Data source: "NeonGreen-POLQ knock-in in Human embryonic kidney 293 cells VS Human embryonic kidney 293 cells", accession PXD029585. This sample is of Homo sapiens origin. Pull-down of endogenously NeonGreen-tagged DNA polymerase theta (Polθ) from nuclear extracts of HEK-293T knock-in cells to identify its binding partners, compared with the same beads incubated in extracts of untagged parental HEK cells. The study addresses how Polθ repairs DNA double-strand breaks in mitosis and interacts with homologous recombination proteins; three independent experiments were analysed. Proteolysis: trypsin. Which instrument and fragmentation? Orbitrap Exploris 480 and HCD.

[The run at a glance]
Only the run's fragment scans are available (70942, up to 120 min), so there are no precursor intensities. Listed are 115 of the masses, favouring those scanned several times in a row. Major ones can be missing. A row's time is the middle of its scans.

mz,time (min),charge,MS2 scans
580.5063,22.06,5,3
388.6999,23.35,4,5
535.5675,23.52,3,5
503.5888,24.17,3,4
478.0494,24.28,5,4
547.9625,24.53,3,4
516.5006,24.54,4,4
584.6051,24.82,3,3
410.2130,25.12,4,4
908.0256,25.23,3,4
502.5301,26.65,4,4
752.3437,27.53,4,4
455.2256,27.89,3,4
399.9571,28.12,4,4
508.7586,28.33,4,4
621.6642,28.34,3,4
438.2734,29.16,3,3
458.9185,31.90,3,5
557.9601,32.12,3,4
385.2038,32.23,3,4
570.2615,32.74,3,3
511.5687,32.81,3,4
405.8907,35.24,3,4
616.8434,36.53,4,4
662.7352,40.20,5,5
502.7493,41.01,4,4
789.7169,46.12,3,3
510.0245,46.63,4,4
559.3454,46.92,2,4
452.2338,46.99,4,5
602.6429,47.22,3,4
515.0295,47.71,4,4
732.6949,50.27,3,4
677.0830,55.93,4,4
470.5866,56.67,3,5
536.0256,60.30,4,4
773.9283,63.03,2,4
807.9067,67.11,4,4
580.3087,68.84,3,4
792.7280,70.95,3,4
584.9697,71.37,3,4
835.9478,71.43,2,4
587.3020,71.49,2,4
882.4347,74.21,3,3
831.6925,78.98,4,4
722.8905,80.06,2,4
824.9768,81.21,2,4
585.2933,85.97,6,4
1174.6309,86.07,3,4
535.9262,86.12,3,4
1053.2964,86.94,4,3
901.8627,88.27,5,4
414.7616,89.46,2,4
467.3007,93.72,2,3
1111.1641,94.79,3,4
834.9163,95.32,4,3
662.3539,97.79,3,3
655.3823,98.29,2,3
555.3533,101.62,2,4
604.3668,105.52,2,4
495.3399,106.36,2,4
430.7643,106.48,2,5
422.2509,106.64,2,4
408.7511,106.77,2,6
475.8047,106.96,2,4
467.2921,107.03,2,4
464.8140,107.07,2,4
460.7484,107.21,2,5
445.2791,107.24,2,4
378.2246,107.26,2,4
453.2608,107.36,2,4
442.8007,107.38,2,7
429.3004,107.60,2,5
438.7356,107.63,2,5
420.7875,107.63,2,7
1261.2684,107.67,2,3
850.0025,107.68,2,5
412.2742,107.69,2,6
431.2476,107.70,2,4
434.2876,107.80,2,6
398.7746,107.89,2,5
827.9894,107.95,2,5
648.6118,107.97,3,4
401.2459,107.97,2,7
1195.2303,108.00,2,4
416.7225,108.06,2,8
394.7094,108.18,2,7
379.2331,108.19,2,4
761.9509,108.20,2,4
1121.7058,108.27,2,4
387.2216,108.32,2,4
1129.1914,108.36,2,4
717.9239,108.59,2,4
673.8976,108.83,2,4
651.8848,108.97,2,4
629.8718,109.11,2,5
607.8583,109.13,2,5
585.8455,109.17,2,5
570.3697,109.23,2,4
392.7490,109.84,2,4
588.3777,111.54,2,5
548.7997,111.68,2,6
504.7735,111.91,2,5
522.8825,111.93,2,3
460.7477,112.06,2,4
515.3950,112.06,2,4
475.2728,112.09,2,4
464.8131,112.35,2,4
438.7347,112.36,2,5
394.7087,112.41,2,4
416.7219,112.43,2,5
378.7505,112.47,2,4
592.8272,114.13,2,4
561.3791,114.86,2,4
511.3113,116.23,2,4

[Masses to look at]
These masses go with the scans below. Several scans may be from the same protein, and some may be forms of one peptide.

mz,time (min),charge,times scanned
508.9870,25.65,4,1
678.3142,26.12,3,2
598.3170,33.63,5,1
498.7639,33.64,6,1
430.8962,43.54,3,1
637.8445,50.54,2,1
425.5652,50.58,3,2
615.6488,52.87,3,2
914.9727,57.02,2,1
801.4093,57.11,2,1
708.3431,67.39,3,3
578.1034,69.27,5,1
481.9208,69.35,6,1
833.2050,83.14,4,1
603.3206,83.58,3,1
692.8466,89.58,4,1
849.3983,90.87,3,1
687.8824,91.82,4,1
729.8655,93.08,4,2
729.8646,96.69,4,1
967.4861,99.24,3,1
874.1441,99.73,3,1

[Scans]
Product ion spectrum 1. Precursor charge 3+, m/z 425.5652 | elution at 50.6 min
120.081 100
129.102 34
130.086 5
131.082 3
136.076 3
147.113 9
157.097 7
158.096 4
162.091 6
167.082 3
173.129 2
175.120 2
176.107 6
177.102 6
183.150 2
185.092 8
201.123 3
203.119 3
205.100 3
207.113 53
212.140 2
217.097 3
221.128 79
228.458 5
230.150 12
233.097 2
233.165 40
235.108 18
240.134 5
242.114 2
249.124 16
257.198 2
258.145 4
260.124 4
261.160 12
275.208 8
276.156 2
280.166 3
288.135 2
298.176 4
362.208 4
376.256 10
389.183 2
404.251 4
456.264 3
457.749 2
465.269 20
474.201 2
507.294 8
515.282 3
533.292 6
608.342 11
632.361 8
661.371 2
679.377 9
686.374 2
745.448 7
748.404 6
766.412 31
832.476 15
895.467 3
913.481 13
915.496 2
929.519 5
Interpreted peaks:
y_1: 147.113
y_2: 275.208
y_3: 376.256
y_4: 507.294
y_5: 608.342
y_6: 679.377
y_7: 766.412
y_8: 913.481
b_2: 249.124
b_3: 362.208
y_1-H2O: 129.102
y_1-NH3: 130.086
y_2-H2O: 257.198
y_6-H2O: 661.371
y_7-H2O: 748.404
y_8-H2O: 895.467
a_2: 221.128
internal TM-CO: 205.100
internal FS-CO: 207.113
internal TK-H2O: 212.140
internal FS-H2O: 217.097
internal TK: 230.150
internal TM: 233.097
internal FL-CO: 233.165
internal FS: 235.108
internal SAT-H2O: 242.114
internal SAT: 260.124
internal FL: 261.160
immonium F: 120.081
Putative peptide: TFLFSATMTKK (confidence 0.99)
Source protein: Probable ATP-dependent RNA helicase DDX47 (DDX47, Q9H0S4)

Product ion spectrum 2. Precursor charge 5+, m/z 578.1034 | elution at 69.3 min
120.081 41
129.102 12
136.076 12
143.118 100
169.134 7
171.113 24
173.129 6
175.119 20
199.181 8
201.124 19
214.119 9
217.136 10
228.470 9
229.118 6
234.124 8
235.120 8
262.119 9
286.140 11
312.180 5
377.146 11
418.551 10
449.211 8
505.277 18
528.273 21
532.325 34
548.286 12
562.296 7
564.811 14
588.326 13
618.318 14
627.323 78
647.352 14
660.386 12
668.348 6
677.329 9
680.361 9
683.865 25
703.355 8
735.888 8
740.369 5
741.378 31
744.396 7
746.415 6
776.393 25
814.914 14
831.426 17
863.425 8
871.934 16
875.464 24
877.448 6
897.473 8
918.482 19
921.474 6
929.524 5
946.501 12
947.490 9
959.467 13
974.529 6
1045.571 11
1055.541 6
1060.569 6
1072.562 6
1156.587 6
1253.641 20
Interpreted peaks:
y_1: 175.119
y_2: 312.180
y_4: 588.326
y_5: 703.355
y_5+++: 235.120
y_7: 918.482
y_8: 1055.541
y_8++: 528.273
y_9: 1156.587
y_10: 1253.641
y_10++: 627.323
y_10+++: 418.551
y_11++: 683.865
y_12++: 741.378
y_13++: 814.914
y_14++: 871.934
y_15++: 921.474
b_2: 171.113
b_3: 286.140
b_9: 946.501
b_10: 1045.571
y_10-H2O++: 618.318
y_14-NH3++: 863.425
a_2: 143.118
internal LD-CO: 201.124
internal VN: 214.119
internal LD: 229.118
internal NF-CO: 234.124
internal NF: 262.119
internal NFD: 377.146
internal PHVDV: 548.286
internal PHVDVV: 647.352
immonium F: 120.081
immonium Y: 136.076
Putative peptide: GLDIPHVDVVVNFDIPTHSKDYIHR (confidence 0.99)
Source protein: Probable ATP-dependent RNA helicase DDX47 (DDX47, Q9H0S4)

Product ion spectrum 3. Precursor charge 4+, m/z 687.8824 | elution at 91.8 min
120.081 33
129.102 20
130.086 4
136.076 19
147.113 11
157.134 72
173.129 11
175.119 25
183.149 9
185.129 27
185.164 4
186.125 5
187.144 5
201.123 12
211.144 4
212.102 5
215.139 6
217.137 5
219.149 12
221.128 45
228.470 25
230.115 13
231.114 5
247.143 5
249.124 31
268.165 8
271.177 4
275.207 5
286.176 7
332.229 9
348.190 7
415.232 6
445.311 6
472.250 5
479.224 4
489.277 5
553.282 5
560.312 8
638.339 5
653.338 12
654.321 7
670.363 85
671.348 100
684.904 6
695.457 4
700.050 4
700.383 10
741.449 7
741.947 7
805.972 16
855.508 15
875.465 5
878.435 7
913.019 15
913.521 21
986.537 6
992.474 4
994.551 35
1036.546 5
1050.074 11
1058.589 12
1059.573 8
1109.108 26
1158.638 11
Interpreted peaks:
y_1: 147.113
y_2: 275.207
y_3: 332.229
y_4: 445.311
y_6: 695.457
y_11++: 684.904
y_12++: 741.449
y_13++: 805.972
y_14++: 855.508
y_15++: 913.019
y_16++: 994.551
y_17++: 1058.589
y_18++: 1109.108
y_19++: 1158.638
b_2: 185.129
b_3: 286.176
y_1-H2O: 129.102
y_1-NH3: 130.086
y_17-NH3++: 1050.074
b_3-H2O: 268.165
b_4-H2O: 415.232
a_2: 157.134
internal TFV: 348.190
immonium F: 120.081
immonium Y: 136.076
y_12++ 13C: 741.947
y_15++ 13C: 913.521
Putative peptide: AITFVTQYDVELFQRIEHLIGKK (confidence 0.99)
Source protein: Probable ATP-dependent RNA helicase DDX47 (DDX47, Q9H0S4)

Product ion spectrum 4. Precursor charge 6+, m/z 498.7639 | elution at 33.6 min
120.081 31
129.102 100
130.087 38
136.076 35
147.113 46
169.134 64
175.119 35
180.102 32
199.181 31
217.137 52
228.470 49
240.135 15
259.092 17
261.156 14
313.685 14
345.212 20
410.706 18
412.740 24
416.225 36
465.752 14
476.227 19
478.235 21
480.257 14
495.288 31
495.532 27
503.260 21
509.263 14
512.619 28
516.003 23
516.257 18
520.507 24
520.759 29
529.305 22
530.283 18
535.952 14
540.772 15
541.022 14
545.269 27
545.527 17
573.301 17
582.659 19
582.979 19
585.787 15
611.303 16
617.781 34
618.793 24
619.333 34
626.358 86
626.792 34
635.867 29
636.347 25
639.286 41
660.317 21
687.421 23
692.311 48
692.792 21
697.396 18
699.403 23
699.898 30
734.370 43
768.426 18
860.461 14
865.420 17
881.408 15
Interpreted peaks:
y_1: 175.119
y_4: 416.225
y_5: 529.305
y_6: 626.358
y_6++: 313.685
y_7: 697.396
b_6: 636.347
a_2: 169.134
Putative peptide: VPREPGVHTGSSRPPAPSSHGSLAPLGPSR (confidence 0.60); alternatively none of these (confidence 0.40)
Source protein: PHD and RING finger domain-containing protein 1 (PHRF1, Q9P1Y6), if the peptide is right

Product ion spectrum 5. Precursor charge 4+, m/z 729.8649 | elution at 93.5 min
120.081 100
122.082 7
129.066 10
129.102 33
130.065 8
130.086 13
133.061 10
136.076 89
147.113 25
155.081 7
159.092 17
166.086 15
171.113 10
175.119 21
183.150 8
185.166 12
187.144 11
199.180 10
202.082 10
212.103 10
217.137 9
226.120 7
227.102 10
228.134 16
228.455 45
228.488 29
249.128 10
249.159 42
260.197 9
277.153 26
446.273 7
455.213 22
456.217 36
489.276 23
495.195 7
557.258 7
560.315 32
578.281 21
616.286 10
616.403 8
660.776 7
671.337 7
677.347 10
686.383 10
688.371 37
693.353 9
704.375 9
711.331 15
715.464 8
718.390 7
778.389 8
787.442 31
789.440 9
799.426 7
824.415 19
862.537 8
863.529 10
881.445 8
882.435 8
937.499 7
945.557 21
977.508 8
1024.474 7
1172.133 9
Interpreted peaks:
y_1: 147.113
y_2: 260.197
y_3++: 187.144
y_5: 616.403
y_6: 715.464
y_8: 945.557
b_2: 277.153
y_1-H2O: 129.102
y_1-NH3: 130.086
a_2: 249.159
immonium F: 120.081
immonium Y: 136.076
Putative peptide: YLVMDEADRILNM(ox)DFETEVDKILK (confidence 0.50); alternatively YLVM(ox)DEADRILNMDFETEVDKILK (confidence 0.40)
Source protein: Probable ATP-dependent RNA helicase DDX47 (DDX47, Q9H0S4)

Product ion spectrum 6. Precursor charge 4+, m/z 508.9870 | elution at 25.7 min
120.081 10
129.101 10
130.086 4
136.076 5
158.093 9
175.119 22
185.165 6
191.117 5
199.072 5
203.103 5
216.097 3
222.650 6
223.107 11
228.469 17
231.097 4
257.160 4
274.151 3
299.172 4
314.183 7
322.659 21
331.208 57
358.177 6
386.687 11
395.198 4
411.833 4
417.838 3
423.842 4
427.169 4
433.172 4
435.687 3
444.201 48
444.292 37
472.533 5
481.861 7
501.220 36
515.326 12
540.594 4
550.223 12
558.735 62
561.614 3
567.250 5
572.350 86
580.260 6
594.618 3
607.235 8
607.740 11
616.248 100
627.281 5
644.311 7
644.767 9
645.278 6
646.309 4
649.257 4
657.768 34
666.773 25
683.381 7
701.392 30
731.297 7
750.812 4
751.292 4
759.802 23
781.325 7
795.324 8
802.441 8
Interpreted peaks:
y_1: 175.119
y_3: 331.208
y_4: 444.292
y_4++: 222.650
y_5: 515.326
y_6: 572.350
y_7: 701.392
y_8: 802.441
b_5: 644.311
b_5++: 322.659
b_6++: 358.177
b_7++: 386.687
b_8++: 444.201
b_9++: 501.220
b_10++: 558.735
b_11++: 616.248
b_12++: 666.773
b_13++: 731.297
b_14++: 759.802
b_15++: 795.324
y_1-NH3: 158.093
y_2-NH3: 257.160
y_3-NH3: 314.183
y_7-H2O: 683.381
b_5-NH3: 627.281
b_8-NH3++: 435.687
b_10-NH3++: 550.223
b_11-NH3++: 607.740
b_12-H2O++: 657.768
b_14-NH3++: 751.292
internal TE-CO: 203.103
internal TE: 231.097
internal GAIG: 299.172
Putative peptide: RSREDAGDNDDTEGAIGVR (confidence 0.99)
Source protein: Probable ATP-dependent RNA helicase DDX47 (DDX47, Q9H0S4)

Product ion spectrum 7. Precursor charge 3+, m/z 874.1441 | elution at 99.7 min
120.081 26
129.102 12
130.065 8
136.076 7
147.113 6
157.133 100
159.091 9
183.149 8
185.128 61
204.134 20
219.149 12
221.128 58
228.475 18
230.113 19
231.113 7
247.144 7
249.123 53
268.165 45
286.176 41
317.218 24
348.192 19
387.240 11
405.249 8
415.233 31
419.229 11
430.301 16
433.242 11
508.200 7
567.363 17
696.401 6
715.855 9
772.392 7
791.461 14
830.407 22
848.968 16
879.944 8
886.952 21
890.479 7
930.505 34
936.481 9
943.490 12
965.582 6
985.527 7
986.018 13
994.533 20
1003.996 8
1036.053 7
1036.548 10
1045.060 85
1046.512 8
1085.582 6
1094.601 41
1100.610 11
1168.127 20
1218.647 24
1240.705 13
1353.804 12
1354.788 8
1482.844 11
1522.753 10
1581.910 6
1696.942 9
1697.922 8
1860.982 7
Relative to scan 3, this peptide measures about 128.09 Da lighter. The peaks in common include that scan's b_2, b_3 and y_1. Moved by the same mass, divided by the ion's charge: scan 3's y_3 to 204.134 (y_2 here), y_4 to 317.218 (y_3 here), y_6 to 567.363 (y_5 here), y_14++ to 791.461 (y_13++ here), y_15++ to 848.968 (y_14++ here).
Interpreted peaks:
y_1: 147.113
y_2: 204.134
y_3: 317.218
y_4: 430.301
y_5: 567.363
y_6: 696.401
y_7++: 405.249
y_8: 965.582
y_10: 1240.705
y_11: 1353.804
y_12: 1482.844
y_13: 1581.910
y_13++: 791.461
y_14: 1696.942
y_14++: 848.968
y_15++: 930.505
y_16++: 994.533
y_17++: 1045.060
y_18++: 1094.601
y_19++: 1168.127
y_20++: 1218.647
b_2: 185.128
b_3: 286.176
b_4: 433.242
y_1-H2O: 129.102
y_16-H2O++: 985.527
y_16-NH3++: 986.018
y_17-H2O++: 1036.053
y_17-NH3++: 1036.548
y_18-H2O++: 1085.582
b_3-H2O: 268.165
b_4-H2O: 415.233
a_2: 157.133
internal FV-CO: 219.149
internal TF-CO: 221.128
internal TQ: 230.113
internal TF-H2O: 231.113
internal FV: 247.144
internal TF: 249.123
internal TFV: 348.192
immonium F: 120.081
immonium Y: 136.076
Putative peptide: AITFVTQYDVELFQRIEHLIGK (confidence 0.99)
Source protein: Probable ATP-dependent RNA helicase DDX47 (DDX47, Q9H0S4)

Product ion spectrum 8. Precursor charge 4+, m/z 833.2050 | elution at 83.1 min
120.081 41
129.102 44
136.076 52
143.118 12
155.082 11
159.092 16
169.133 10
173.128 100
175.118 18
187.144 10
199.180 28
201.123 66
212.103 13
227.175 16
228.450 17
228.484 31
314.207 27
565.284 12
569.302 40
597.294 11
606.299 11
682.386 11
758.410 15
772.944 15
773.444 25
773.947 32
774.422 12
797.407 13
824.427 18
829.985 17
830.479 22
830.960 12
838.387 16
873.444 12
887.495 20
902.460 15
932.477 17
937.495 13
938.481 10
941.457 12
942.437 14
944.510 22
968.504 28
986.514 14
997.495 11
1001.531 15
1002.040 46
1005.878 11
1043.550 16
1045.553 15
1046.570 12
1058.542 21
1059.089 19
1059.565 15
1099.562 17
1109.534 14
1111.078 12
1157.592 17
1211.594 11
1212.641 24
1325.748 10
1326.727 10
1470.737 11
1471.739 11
Interpreted peaks:
y_5: 569.302
y_6: 682.386
y_7: 797.407
y_9: 1058.542
y_10: 1157.592
y_13: 1470.737
y_16++: 902.460
y_26+++: 944.510
y_28+++: 1005.878
y_29+++: 1043.550
b_2: 201.123
b_3: 314.207
y_1-H2O: 129.102
a_2: 173.128
immonium F: 120.081
y_13 13C: 1471.739
Putative peptide: SILLATDVASRGLDIPHVDVVVNFDIPTHSK picked at isotope +1 (confidence 0.90)
Source protein: Probable ATP-dependent RNA helicase DDX47 (DDX47, Q9H0S4)

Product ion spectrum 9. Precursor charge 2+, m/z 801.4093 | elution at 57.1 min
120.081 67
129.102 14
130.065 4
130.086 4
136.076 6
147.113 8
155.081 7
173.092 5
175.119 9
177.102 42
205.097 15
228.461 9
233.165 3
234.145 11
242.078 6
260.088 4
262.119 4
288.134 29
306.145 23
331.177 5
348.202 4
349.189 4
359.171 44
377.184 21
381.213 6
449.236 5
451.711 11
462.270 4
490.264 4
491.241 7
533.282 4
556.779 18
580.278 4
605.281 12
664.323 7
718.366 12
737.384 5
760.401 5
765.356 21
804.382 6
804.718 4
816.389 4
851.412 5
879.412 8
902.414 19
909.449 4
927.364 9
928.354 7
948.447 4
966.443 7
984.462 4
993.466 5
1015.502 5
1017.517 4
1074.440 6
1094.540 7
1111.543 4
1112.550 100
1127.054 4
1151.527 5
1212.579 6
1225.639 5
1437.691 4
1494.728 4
Interpreted peaks:
y_1: 147.113
y_2: 234.145
y_4: 449.236
y_5: 580.278
y_7: 765.356
y_8: 902.414
y_8++: 451.711
y_9: 1015.502
y_10: 1112.550
y_10++: 556.779
y_11: 1225.639
b_2: 205.097
b_3: 306.145
b_4: 377.184
b_5: 490.264
y_1-H2O: 129.102
y_1-NH3: 130.086
y_10-H2O: 1094.540
b_3-H2O: 288.134
b_4-H2O: 359.171
b_14-H2O: 1437.691
a_2: 177.102
a_4: 349.189
a_5: 462.270
internal TA-H2O: 155.081
internal TA: 173.092
internal PLH: 348.202
internal PLHGQ: 533.282
internal PLHGQM: 664.323
immonium F: 120.081
Putative peptide: GFTAIPLHGQMSQSK (confidence 0.99)
Source protein: Probable ATP-dependent RNA helicase DDX47 (DDX47, Q9H0S4)

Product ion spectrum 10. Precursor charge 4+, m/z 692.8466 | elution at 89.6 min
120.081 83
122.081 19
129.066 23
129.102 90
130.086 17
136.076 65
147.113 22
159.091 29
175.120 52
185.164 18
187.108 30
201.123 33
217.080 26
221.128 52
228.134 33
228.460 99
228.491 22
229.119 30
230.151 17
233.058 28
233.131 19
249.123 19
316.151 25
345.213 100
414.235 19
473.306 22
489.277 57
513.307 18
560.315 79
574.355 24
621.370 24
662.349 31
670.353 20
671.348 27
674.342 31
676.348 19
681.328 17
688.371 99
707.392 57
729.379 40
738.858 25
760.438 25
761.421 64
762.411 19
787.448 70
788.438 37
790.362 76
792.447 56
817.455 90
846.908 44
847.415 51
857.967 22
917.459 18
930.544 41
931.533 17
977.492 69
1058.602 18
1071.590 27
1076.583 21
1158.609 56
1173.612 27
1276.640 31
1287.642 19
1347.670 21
Interpreted peaks:
y_1: 147.113
y_3: 345.213
y_4: 473.306
y_5: 574.355
y_6: 760.438
y_7: 817.455
y_8: 930.544
y_9: 1058.602
y_10: 1173.612
y_11: 1276.640
y_12: 1347.670
y_12++: 674.342
y_13++: 738.858
y_14++: 790.362
y_15++: 846.908
b_2: 249.123
b_6: 662.349
b_7: 761.421
b_9: 977.492
y_1-H2O: 129.102
y_1-NH3: 130.086
y_2-H2O: 230.151
a_2: 221.128
internal VT: 201.123
internal TD: 217.080
internal DL: 229.119
internal CE: 233.058
internal VTD: 316.151
internal KDLG: 414.235
immonium F: 120.081
immonium W: 159.091
y_15++ 13C: 847.415
Putative peptide: TFKDLGVTDVLCEACDQLGWTKPTK (confidence 0.99)
Source protein: Probable ATP-dependent RNA helicase DDX47 (DDX47, Q9H0S4)

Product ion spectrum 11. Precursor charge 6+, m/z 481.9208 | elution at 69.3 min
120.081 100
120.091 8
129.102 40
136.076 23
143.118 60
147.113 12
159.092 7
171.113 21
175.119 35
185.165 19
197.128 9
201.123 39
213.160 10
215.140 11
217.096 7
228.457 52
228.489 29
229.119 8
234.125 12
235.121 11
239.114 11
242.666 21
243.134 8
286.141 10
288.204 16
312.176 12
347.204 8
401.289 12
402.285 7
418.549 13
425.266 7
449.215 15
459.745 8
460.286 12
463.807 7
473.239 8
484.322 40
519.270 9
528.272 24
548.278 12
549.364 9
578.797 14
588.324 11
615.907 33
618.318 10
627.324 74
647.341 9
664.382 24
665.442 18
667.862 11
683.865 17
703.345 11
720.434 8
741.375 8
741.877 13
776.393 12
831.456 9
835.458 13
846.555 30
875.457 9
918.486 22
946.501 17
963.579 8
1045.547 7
Same neutral mass as scan 2, in a different charge state and at about the same time. Shared peaks include that scan's y_5, y_5+++, y_7, y_8++, y_10++, y_10+++, y_11++ and y_12++.
Interpreted peaks:
y_1: 175.119
y_2: 312.176
y_3: 425.266
y_4: 588.324
y_5: 703.345
y_5+++: 235.121
y_6: 831.456
y_7: 918.486
y_7++: 459.745
y_8++: 528.272
y_9++: 578.797
y_10++: 627.324
y_10+++: 418.549
y_11++: 683.865
y_12++: 741.375
b_2: 171.113
b_3: 286.141
b_9: 946.501
y_8-H2O++: 519.270
y_10-H2O++: 618.318
a_2: 143.118
internal LD-CO: 201.123
internal LD: 229.119
internal TH: 239.114
internal PHVD: 449.215
internal FDIP: 473.239
immonium F: 120.081
immonium Y: 136.076
y_12++ 13C: 741.877
Putative peptide: GLDIPHVDVVVNFDIPTHSKDYIHR (confidence 0.99)
Source protein: Probable ATP-dependent RNA helicase DDX47 (DDX47, Q9H0S4)

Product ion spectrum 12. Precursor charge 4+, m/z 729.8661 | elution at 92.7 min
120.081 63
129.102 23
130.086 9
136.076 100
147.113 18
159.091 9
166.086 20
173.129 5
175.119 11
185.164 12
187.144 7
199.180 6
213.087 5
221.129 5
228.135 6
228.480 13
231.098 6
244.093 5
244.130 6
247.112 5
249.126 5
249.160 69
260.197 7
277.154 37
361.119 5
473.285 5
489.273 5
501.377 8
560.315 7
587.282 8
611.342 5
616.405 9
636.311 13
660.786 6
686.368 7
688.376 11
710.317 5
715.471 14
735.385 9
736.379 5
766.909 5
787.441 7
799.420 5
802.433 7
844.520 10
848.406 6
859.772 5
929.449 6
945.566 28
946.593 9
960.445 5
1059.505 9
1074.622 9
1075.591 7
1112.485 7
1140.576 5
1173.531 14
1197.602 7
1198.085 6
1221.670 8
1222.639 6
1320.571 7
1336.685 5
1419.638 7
Interpreted peaks:
y_1: 147.113
y_2: 260.197
y_3++: 187.144
y_4: 501.377
y_5: 616.405
y_6: 715.471
y_7: 844.520
y_8: 945.566
y_8++: 473.285
y_9: 1074.622
y_10: 1221.670
y_10++: 611.342
y_11: 1336.685
y_20++: 1197.602
b_2: 277.154
b_14++: 848.406
y_1-H2O: 129.102
y_1-NH3: 130.086
a_2: 249.160
internal ET-H2O: 213.087
internal LN: 228.135
internal ET: 231.098
internal DK: 244.130
internal VM(ox): 247.112
internal NMD: 361.119
immonium F: 120.081
immonium Y: 136.076
Putative peptide: YLVM(ox)DEADRILNMDFETEVDKILK (confidence 0.80); alternatively YLVMDEADRILNM(ox)DFETEVDKILK (confidence 0.15)
Source protein: Probable ATP-dependent RNA helicase DDX47 (DDX47, Q9H0S4)

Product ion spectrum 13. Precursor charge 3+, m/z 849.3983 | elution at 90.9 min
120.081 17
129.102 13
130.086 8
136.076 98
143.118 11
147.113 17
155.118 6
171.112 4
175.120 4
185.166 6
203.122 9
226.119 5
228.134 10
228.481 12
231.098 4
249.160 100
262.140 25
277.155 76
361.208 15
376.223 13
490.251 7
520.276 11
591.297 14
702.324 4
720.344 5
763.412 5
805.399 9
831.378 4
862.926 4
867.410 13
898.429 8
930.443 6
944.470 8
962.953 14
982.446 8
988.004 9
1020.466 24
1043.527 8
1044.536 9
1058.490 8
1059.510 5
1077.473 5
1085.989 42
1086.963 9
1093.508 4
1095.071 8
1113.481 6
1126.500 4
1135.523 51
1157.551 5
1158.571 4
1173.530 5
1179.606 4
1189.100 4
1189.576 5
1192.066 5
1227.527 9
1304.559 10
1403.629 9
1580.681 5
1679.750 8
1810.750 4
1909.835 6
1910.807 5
Interpreted peaks:
y_1: 147.113
y_2: 262.140
y_3: 361.208
y_4: 490.251
y_5: 591.297
y_6: 720.344
y_7: 867.410
y_8: 982.446
y_9: 1113.481
y_10: 1227.527
y_13++: 805.399
y_15++: 898.429
y_16++: 962.953
y_17++: 1020.466
y_18++: 1085.989
y_19++: 1135.523
y_20++: 1192.066
b_2: 277.155
b_3: 376.223
b_9: 1093.508
y_1-H2O: 129.102
y_1-NH3: 130.086
y_6-H2O: 702.324
y_18-NH3++: 1077.473
b_14-H2O++: 831.378
a_2: 249.160
internal LN: 228.134
internal ET: 231.098
immonium F: 120.081
immonium Y: 136.076
Putative peptide: YLVMDEADRILNMDFETEVDK (confidence 0.99)
Source protein: Probable ATP-dependent RNA helicase DDX47 (DDX47, Q9H0S4)

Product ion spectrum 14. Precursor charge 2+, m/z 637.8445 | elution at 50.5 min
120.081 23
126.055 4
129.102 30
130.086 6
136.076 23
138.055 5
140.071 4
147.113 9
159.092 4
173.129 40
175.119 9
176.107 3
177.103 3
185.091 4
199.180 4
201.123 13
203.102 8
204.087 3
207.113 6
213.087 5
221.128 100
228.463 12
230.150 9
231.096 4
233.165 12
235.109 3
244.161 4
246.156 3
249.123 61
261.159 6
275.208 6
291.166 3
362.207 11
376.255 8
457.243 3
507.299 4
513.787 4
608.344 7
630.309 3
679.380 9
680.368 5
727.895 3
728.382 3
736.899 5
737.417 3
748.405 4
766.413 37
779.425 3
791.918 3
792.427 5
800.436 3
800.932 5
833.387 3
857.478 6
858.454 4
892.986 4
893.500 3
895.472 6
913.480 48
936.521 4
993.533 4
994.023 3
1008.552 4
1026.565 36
Same neutral mass as scan 1, in a different charge state and at about the same time. Shared peaks include that scan's y_1, y_2, y_3, y_4, y_5, y_6, y_7 and y_8.
Interpreted peaks:
y_1: 147.113
y_2: 275.208
y_3: 376.255
y_4: 507.299
y_5: 608.344
y_6: 679.380
y_7: 766.413
y_8: 913.480
y_8++: 457.243
y_9: 1026.565
y_9++: 513.787
b_2: 249.123
b_3: 362.207
y_1-H2O: 129.102
y_1-NH3: 130.086
y_7-H2O: 748.405
y_8-H2O: 895.472
y_9-H2O: 1008.552
a_2: 221.128
internal FS-CO: 207.113
internal TK: 230.150
internal FL-CO: 233.165
internal FS: 235.109
internal FL: 261.159
immonium F: 120.081
Putative peptide: TFLFSATMTKK (confidence 0.99)
Source protein: Probable ATP-dependent RNA helicase DDX47 (DDX47, Q9H0S4)

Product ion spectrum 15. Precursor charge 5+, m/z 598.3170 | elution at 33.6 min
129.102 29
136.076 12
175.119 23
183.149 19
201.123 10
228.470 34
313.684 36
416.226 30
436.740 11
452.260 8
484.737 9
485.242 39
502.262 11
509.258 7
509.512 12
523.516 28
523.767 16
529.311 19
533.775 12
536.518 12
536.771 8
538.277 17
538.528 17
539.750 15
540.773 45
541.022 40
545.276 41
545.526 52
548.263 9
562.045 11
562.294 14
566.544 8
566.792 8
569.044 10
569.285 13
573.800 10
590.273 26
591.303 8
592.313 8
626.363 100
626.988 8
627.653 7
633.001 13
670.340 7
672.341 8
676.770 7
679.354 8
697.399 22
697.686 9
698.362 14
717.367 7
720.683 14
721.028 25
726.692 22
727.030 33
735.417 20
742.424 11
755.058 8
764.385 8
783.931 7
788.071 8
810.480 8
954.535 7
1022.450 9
Interpreted peaks:
y_1: 175.119
y_4: 416.226
y_5: 529.311
y_6: 626.363
y_6++: 313.684
y_7: 697.399
y_8: 810.480
y_10: 954.535
y_15++: 717.367
y_21+++: 672.341
b_7: 735.417
b_8++: 436.740
b_19+++: 633.001
b_21+++: 697.686
b_22+++: 726.692
b_23+++: 764.385
b_24+++: 788.071
b_5-NH3: 562.294
b_22+++ 13C: 727.030
Putative peptide: VPREPGVHTGSSRPPAPSSHGSLAPLGPSR (confidence 0.90)
Source protein: PHD and RING finger domain-containing protein 1 (PHRF1, Q9P1Y6)

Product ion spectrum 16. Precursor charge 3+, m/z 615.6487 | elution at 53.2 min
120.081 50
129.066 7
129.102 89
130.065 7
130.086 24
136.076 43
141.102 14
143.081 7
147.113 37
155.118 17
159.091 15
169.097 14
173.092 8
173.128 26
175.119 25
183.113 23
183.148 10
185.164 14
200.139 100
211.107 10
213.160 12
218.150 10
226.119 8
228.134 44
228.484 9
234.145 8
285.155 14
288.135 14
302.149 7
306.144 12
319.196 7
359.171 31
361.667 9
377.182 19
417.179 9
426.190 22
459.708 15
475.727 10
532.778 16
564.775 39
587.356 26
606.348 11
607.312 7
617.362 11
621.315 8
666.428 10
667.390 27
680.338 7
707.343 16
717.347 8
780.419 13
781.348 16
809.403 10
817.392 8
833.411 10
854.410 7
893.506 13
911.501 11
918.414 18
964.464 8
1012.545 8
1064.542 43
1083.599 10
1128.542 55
Interpreted peaks:
y_1: 147.113
y_2: 234.145
y_7: 781.348
y_8: 918.414
y_8++: 459.708
y_10: 1128.542
y_10++: 564.775
y_11++: 621.315
y_15++: 809.403
b_2: 228.134
b_3: 285.155
y_1-H2O: 129.102
y_1-NH3: 130.086
y_3-NH3++: 173.092
y_7-CH4SO: 717.347
y_8-CH4SO: 854.410
y_10-CH4SO: 1064.542
y_10-CH4SO++: 532.778
b_2-NH3: 211.107
a_2: 200.139
internal GFT-H2O: 288.135
internal GFT: 306.144
internal GFTA: 377.182
immonium F: 120.081
Putative peptide: NLGFTAIPLHGQM(ox)SQSK (confidence 0.99)
Source protein: Probable ATP-dependent RNA helicase DDX47 (DDX47, Q9H0S4)

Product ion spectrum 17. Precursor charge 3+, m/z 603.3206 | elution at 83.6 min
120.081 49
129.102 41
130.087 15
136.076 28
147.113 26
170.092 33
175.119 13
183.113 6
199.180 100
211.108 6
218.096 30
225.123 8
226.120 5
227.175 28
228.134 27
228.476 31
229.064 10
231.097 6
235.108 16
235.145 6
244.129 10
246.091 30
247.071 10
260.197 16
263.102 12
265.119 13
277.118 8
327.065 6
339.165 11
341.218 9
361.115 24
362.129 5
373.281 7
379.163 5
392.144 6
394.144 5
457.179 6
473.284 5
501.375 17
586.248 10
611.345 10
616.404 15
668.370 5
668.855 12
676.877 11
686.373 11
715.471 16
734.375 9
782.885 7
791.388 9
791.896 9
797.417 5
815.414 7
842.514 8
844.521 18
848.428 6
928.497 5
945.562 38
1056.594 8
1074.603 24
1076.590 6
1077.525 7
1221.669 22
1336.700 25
Interpreted peaks:
y_1: 147.113
y_2: 260.197
y_3: 373.281
y_4: 501.375
y_5: 616.404
y_6: 715.471
y_7: 844.521
y_8: 945.562
y_8++: 473.284
y_9: 1074.603
y_10: 1221.669
y_10++: 611.345
y_11: 1336.700
y_11++: 668.855
y_12++: 734.375
y_13++: 791.388
b_2: 227.175
b_3: 341.218
y_1-H2O: 129.102
y_1-NH3: 130.087
y_9-H2O: 1056.594
y_13-NH3++: 782.885
a_2: 199.180
internal NM-CO: 218.096
internal LN: 228.134
internal ET: 231.097
internal DF-CO: 235.108
internal DK: 244.129
internal NM: 246.091
internal DF: 263.102
internal FE: 277.118
internal NMD: 361.115
internal DFE: 392.144
internal MDF: 394.144
immonium F: 120.081
y_13++ 13C: 791.896
Putative peptide: ILNMDFETEVDKILK (confidence 0.99)
Source protein: Probable ATP-dependent RNA helicase DDX47 (DDX47, Q9H0S4)

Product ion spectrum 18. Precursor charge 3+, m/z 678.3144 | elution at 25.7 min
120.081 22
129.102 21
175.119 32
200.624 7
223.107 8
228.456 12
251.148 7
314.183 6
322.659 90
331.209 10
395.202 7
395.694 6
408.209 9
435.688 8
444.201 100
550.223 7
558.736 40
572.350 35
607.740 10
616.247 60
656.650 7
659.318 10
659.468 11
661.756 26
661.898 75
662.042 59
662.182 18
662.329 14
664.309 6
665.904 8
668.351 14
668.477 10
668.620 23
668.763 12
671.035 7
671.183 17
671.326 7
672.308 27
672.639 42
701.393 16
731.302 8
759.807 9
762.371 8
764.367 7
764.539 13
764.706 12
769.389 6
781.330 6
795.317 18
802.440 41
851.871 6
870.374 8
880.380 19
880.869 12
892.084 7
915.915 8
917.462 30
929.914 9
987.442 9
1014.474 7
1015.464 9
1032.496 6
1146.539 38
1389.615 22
The same neutral mass as scan 6, at another charge and at about the same time. The peaks in common include that scan's b_13++, b_14++, b_15++, y_1, y_3, y_6, y_7 and y_8.
Interpreted peaks:
y_1: 175.119
y_3: 331.209
y_6: 572.350
y_7: 701.393
y_8: 802.440
y_9: 917.462
y_10: 1032.496
y_11: 1146.539
y_14: 1389.615
b_3++: 200.624
b_5++: 322.659
b_8++: 444.201
b_10++: 558.736
b_11++: 616.247
b_13++: 731.302
b_14++: 759.807
b_15++: 795.317
b_16++: 851.871
b_17++: 880.380
b_18++: 929.914
y_3-NH3: 314.183
y_10-H2O: 1014.474
y_10-NH3: 1015.464
b_8-NH3: 870.374
b_8-NH3++: 435.688
b_10-NH3++: 550.223
b_11-NH3++: 607.740
p-H2O+++: 672.308
p-NH3+++: 672.639
Putative peptide: RSREDAGDNDDTEGAIGVR (confidence 0.99)
Source protein: Probable ATP-dependent RNA helicase DDX47 (DDX47, Q9H0S4)

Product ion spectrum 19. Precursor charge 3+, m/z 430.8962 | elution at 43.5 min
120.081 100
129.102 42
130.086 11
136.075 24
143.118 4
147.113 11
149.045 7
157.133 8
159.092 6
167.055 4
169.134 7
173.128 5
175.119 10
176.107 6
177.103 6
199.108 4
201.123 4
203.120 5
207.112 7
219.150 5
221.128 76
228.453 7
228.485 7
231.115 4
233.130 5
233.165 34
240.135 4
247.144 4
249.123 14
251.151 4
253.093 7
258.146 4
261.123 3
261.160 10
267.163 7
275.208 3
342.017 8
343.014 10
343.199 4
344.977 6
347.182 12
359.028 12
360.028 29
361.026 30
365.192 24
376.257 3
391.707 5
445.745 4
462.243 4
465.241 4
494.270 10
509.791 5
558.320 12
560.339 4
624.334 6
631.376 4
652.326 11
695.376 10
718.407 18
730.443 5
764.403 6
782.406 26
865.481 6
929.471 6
Relative to scan 14, this peptide measures about 15.99 Da heavier. The peaks in common include scan 14's b_2, y_1, y_2 and y_3. Moved by the same mass, divided by the ion's charge: scan 14's y_5 to 624.334, y_6 to 695.376, y_7 to 782.406, y_8 to 929.471, y_8++ to 465.241.
Interpreted peaks:
y_1: 147.113
y_2: 275.208
y_3: 376.257
y_5: 624.334
y_6: 695.376
y_7: 782.406
y_7++: 391.707
y_8: 929.471
y_8++: 465.241
b_2: 249.123
y_1-H2O: 129.102
y_1-NH3: 130.086
y_5-CH4SO: 560.339
y_6-CH4SO: 631.376
y_7-CH4SO: 718.407
y_7-H2O: 764.403
y_8-CH4SO: 865.481
b_2-H2O: 231.115
a_2: 221.128
immonium F: 120.081
Putative peptide: TFLFSATM(ox)TKK (confidence 0.99)
Source protein: Probable ATP-dependent RNA helicase DDX47 (DDX47, Q9H0S4)

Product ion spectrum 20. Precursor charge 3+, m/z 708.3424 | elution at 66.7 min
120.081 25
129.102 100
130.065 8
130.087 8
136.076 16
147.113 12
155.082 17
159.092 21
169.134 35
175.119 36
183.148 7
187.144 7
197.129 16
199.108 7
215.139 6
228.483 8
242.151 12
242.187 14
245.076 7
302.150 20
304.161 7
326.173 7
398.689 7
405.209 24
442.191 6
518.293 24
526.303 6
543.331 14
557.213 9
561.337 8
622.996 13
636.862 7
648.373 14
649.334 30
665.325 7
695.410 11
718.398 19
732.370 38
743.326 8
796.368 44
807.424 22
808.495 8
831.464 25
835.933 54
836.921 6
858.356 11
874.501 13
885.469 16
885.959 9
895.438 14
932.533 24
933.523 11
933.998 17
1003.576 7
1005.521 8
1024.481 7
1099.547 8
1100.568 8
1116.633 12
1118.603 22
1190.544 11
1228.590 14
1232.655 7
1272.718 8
Interpreted peaks:
y_1: 175.119
y_2: 304.161
y_3: 405.209
y_4: 518.293
y_5: 649.334
y_6: 796.368
y_6++: 398.689
y_7: 895.438
y_8: 1024.481
b_2: 242.187
b_5: 543.331
b_10: 1099.547
b_11: 1228.590
y_6-CH4SO: 732.370
y_10-CH4SO: 1190.544
b_5-NH3: 526.303
internal PGF: 302.150
internal PTQD: 442.191
immonium F: 120.081
Putative peptide: KLPGFPTQDDEVM(ox)MLTER (confidence 0.75); alternatively KLPGFPTQDDEVMM(ox)LTER (confidence 0.25)
Source protein: Probable ATP-dependent RNA helicase DDX47 (DDX47, Q9H0S4)

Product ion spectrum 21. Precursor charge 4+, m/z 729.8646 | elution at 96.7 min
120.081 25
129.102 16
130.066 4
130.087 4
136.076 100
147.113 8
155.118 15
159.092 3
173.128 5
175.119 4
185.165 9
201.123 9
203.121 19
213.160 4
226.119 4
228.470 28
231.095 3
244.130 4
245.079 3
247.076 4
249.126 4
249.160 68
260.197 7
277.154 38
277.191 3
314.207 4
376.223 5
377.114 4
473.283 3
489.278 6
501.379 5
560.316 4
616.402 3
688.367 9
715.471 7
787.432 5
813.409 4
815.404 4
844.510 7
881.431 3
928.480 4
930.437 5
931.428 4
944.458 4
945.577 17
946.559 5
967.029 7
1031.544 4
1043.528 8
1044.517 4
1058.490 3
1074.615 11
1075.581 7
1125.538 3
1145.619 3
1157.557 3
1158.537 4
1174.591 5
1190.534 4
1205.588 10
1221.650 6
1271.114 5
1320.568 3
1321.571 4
Relative to scan 13, the neutral mass is about 370.26 Da heavier. Recurring here: scan 13's b_2, b_3 and y_1. Shifted by that mass, divided by the ion's charge: that scan's y_17++ to 1205.588 (y_20++ here), y_18++ to 1271.114 (y_21++ here).
Interpreted peaks:
y_1: 147.113
y_2: 260.197
y_4: 501.379
y_5: 616.402
y_6: 715.471
y_7: 844.510
y_8++: 473.283
y_9: 1074.615
y_20++: 1205.588
y_21++: 1271.114
b_2: 277.154
b_3: 376.223
y_1-H2O: 129.102
y_1-NH3: 130.087
a_2: 249.160
internal LV-CO: 185.165
internal LV: 213.160
internal ET: 231.095
internal DK: 244.130
internal DE: 245.079
internal MD: 247.076
internal NM(ox)D: 377.114
immonium F: 120.081
immonium Y: 136.076
Putative peptide: YLVMDEADRILNM(ox)DFETEVDKILK (confidence 0.90); alternatively YLVM(ox)DEADRILNMDFETEVDKILK (confidence 0.05)
Source protein: Probable ATP-dependent RNA helicase DDX47 (DDX47, Q9H0S4)

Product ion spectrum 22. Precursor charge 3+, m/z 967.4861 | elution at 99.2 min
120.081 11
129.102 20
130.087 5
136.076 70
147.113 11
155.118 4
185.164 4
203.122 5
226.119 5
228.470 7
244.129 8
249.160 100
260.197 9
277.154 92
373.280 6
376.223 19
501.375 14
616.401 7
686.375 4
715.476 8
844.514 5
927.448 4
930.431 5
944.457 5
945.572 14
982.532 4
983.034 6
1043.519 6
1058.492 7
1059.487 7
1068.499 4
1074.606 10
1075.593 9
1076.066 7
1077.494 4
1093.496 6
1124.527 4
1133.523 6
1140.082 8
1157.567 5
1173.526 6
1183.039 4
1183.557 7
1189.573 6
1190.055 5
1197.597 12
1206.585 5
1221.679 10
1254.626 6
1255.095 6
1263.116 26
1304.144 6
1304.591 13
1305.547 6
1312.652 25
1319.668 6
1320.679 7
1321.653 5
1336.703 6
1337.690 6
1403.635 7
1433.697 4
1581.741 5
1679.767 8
Relative to scan 21, this peptide measures about 15.99 Da lighter. The peaks in common include scan 21's b_3, y_1, y_2, y_4, y_5, y_6, y_7 and y_9. Shifted by that mass, divided by the ion's charge: that scan's y_20++ to 1197.597, y_21++ to 1263.116.
Interpreted peaks:
y_1: 147.113
y_2: 260.197
y_3: 373.280
y_4: 501.375
y_5: 616.401
y_6: 715.476
y_7: 844.514
y_8: 945.572
y_9: 1074.606
y_10: 1221.679
y_11: 1336.703
y_16++: 982.532
y_19++: 1140.082
y_20++: 1197.597
y_21++: 1263.116
y_22++: 1312.652
b_2: 277.154
b_3: 376.223
b_9: 1093.496
b_10: 1206.585
b_11: 1319.668
b_12: 1433.697
b_14: 1679.767
y_1-H2O: 129.102
y_1-NH3: 130.087
y_22-NH3++: 1304.144
a_2: 249.160
internal DK: 244.129
immonium F: 120.081
immonium Y: 136.076
y_16++ 13C: 983.034
b_11 13C: 1320.679
Putative peptide: YLVMDEADRILNMDFETEVDKILK (confidence 0.99)
Source protein: Probable ATP-dependent RNA helicase DDX47 (DDX47, Q9H0S4)

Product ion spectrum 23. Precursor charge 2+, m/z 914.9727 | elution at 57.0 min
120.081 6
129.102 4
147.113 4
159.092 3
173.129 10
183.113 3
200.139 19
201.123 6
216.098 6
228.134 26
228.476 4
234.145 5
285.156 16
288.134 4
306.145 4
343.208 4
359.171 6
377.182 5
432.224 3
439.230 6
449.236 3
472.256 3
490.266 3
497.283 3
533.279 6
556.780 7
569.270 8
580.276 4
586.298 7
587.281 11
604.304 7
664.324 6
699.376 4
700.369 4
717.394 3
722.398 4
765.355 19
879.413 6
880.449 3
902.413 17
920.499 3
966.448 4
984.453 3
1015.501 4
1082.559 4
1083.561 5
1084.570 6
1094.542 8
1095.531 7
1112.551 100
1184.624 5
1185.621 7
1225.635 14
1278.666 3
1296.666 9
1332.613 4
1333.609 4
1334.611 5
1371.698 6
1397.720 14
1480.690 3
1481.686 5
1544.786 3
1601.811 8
Relative to scan 16, this peptide measures about 15.99 Da lighter. Recurring here: that scan's b_2, b_3, y_1 and y_2. Moved by the same mass, divided by the ion's charge: scan 16's y_7 to 765.355, y_8 to 902.413, y_10 to 1112.551, y_10++ to 556.780.
Interpreted peaks:
y_1: 147.113
y_2: 234.145
y_4: 449.236
y_5: 580.276
y_7: 765.355
y_8: 902.413
y_9: 1015.501
y_10: 1112.551
y_10++: 556.780
y_11: 1225.635
y_12: 1296.666
y_13: 1397.720
y_14: 1544.786
y_15: 1601.811
b_2: 228.134
b_3: 285.156
b_4: 432.224
b_6: 604.304
b_7: 717.394
y_1-H2O: 129.102
y_10-H2O: 1094.542
y_10-NH3: 1095.531
y_12-H2O: 1278.666
b_6-H2O: 586.298
b_6-NH3: 587.281
b_7-NH3: 700.369
a_2: 200.139
internal SQ: 216.098
internal GFT-H2O: 288.134
internal GFT: 306.145
internal GFTA: 377.182
internal PLHGQ: 533.279
internal PLHGQM: 664.324
immonium F: 120.081
Putative peptide: NLGFTAIPLHGQMSQSK (confidence 0.99)
Source protein: Probable ATP-dependent RNA helicase DDX47 (DDX47, Q9H0S4)

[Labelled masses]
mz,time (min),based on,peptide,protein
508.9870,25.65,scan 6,RSREDAGDNDDTEGAIGVR,DDX47
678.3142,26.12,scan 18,RSREDAGDNDDTEGAIGVR,DDX47
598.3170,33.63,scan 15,VPREPGVHTGSSRPPAPSSHGSLAPLGPSR,PHRF1
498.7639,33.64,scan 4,VPREPGVHTGSSRPPAPSSHGSLAPLGPSR (uncertain),"PHRF1, if the peptide is right"
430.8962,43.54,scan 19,TFLFSATM(ox)TKK,DDX47
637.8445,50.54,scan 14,TFLFSATMTKK,DDX47
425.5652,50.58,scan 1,TFLFSATMTKK,DDX47
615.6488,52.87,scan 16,NLGFTAIPLHGQM(ox)SQSK,DDX47
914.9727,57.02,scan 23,NLGFTAIPLHGQMSQSK,DDX47
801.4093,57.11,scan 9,GFTAIPLHGQMSQSK,DDX47
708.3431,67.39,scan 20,KLPGFPTQDDEVM(ox)MLTER (site uncertain),DDX47
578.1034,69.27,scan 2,GLDIPHVDVVVNFDIPTHSKDYIHR,DDX47
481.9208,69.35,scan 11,GLDIPHVDVVVNFDIPTHSKDYIHR,DDX47
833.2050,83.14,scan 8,SILLATDVASRGLDIPHVDVVVNFDIPTHSK picked at isotope +1,DDX47
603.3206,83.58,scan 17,ILNMDFETEVDKILK,DDX47
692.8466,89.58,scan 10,TFKDLGVTDVLCEACDQLGWTKPTK,DDX47
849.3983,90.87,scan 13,YLVMDEADRILNMDFETEVDK,DDX47
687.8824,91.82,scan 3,AITFVTQYDVELFQRIEHLIGKK,DDX47
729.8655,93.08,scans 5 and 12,YLVM(ox)DEADRILNMDFETEVDKILK (site uncertain),DDX47
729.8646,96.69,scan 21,YLVMDEADRILNM(ox)DFETEVDKILK (site uncertain),DDX47
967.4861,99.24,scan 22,YLVMDEADRILNMDFETEVDKILK,DDX47
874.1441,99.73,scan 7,AITFVTQYDVELFQRIEHLIGK,DDX47

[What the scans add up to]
- Scans 1, 2, 3, 5, 6, 7, 8, 9, 10, 11, 12, 13, 14, 16, 17, 18, 19, 20, 21, 22 and 23: 13 peptides of Probable ATP-dependent RNA helicase DDX47 (DDX47, Q9H0S4). These scans cover residues 25-49, 170-193, 201-211, 285-301, 315-350, 363-402 and 423-441 of its 455 residues.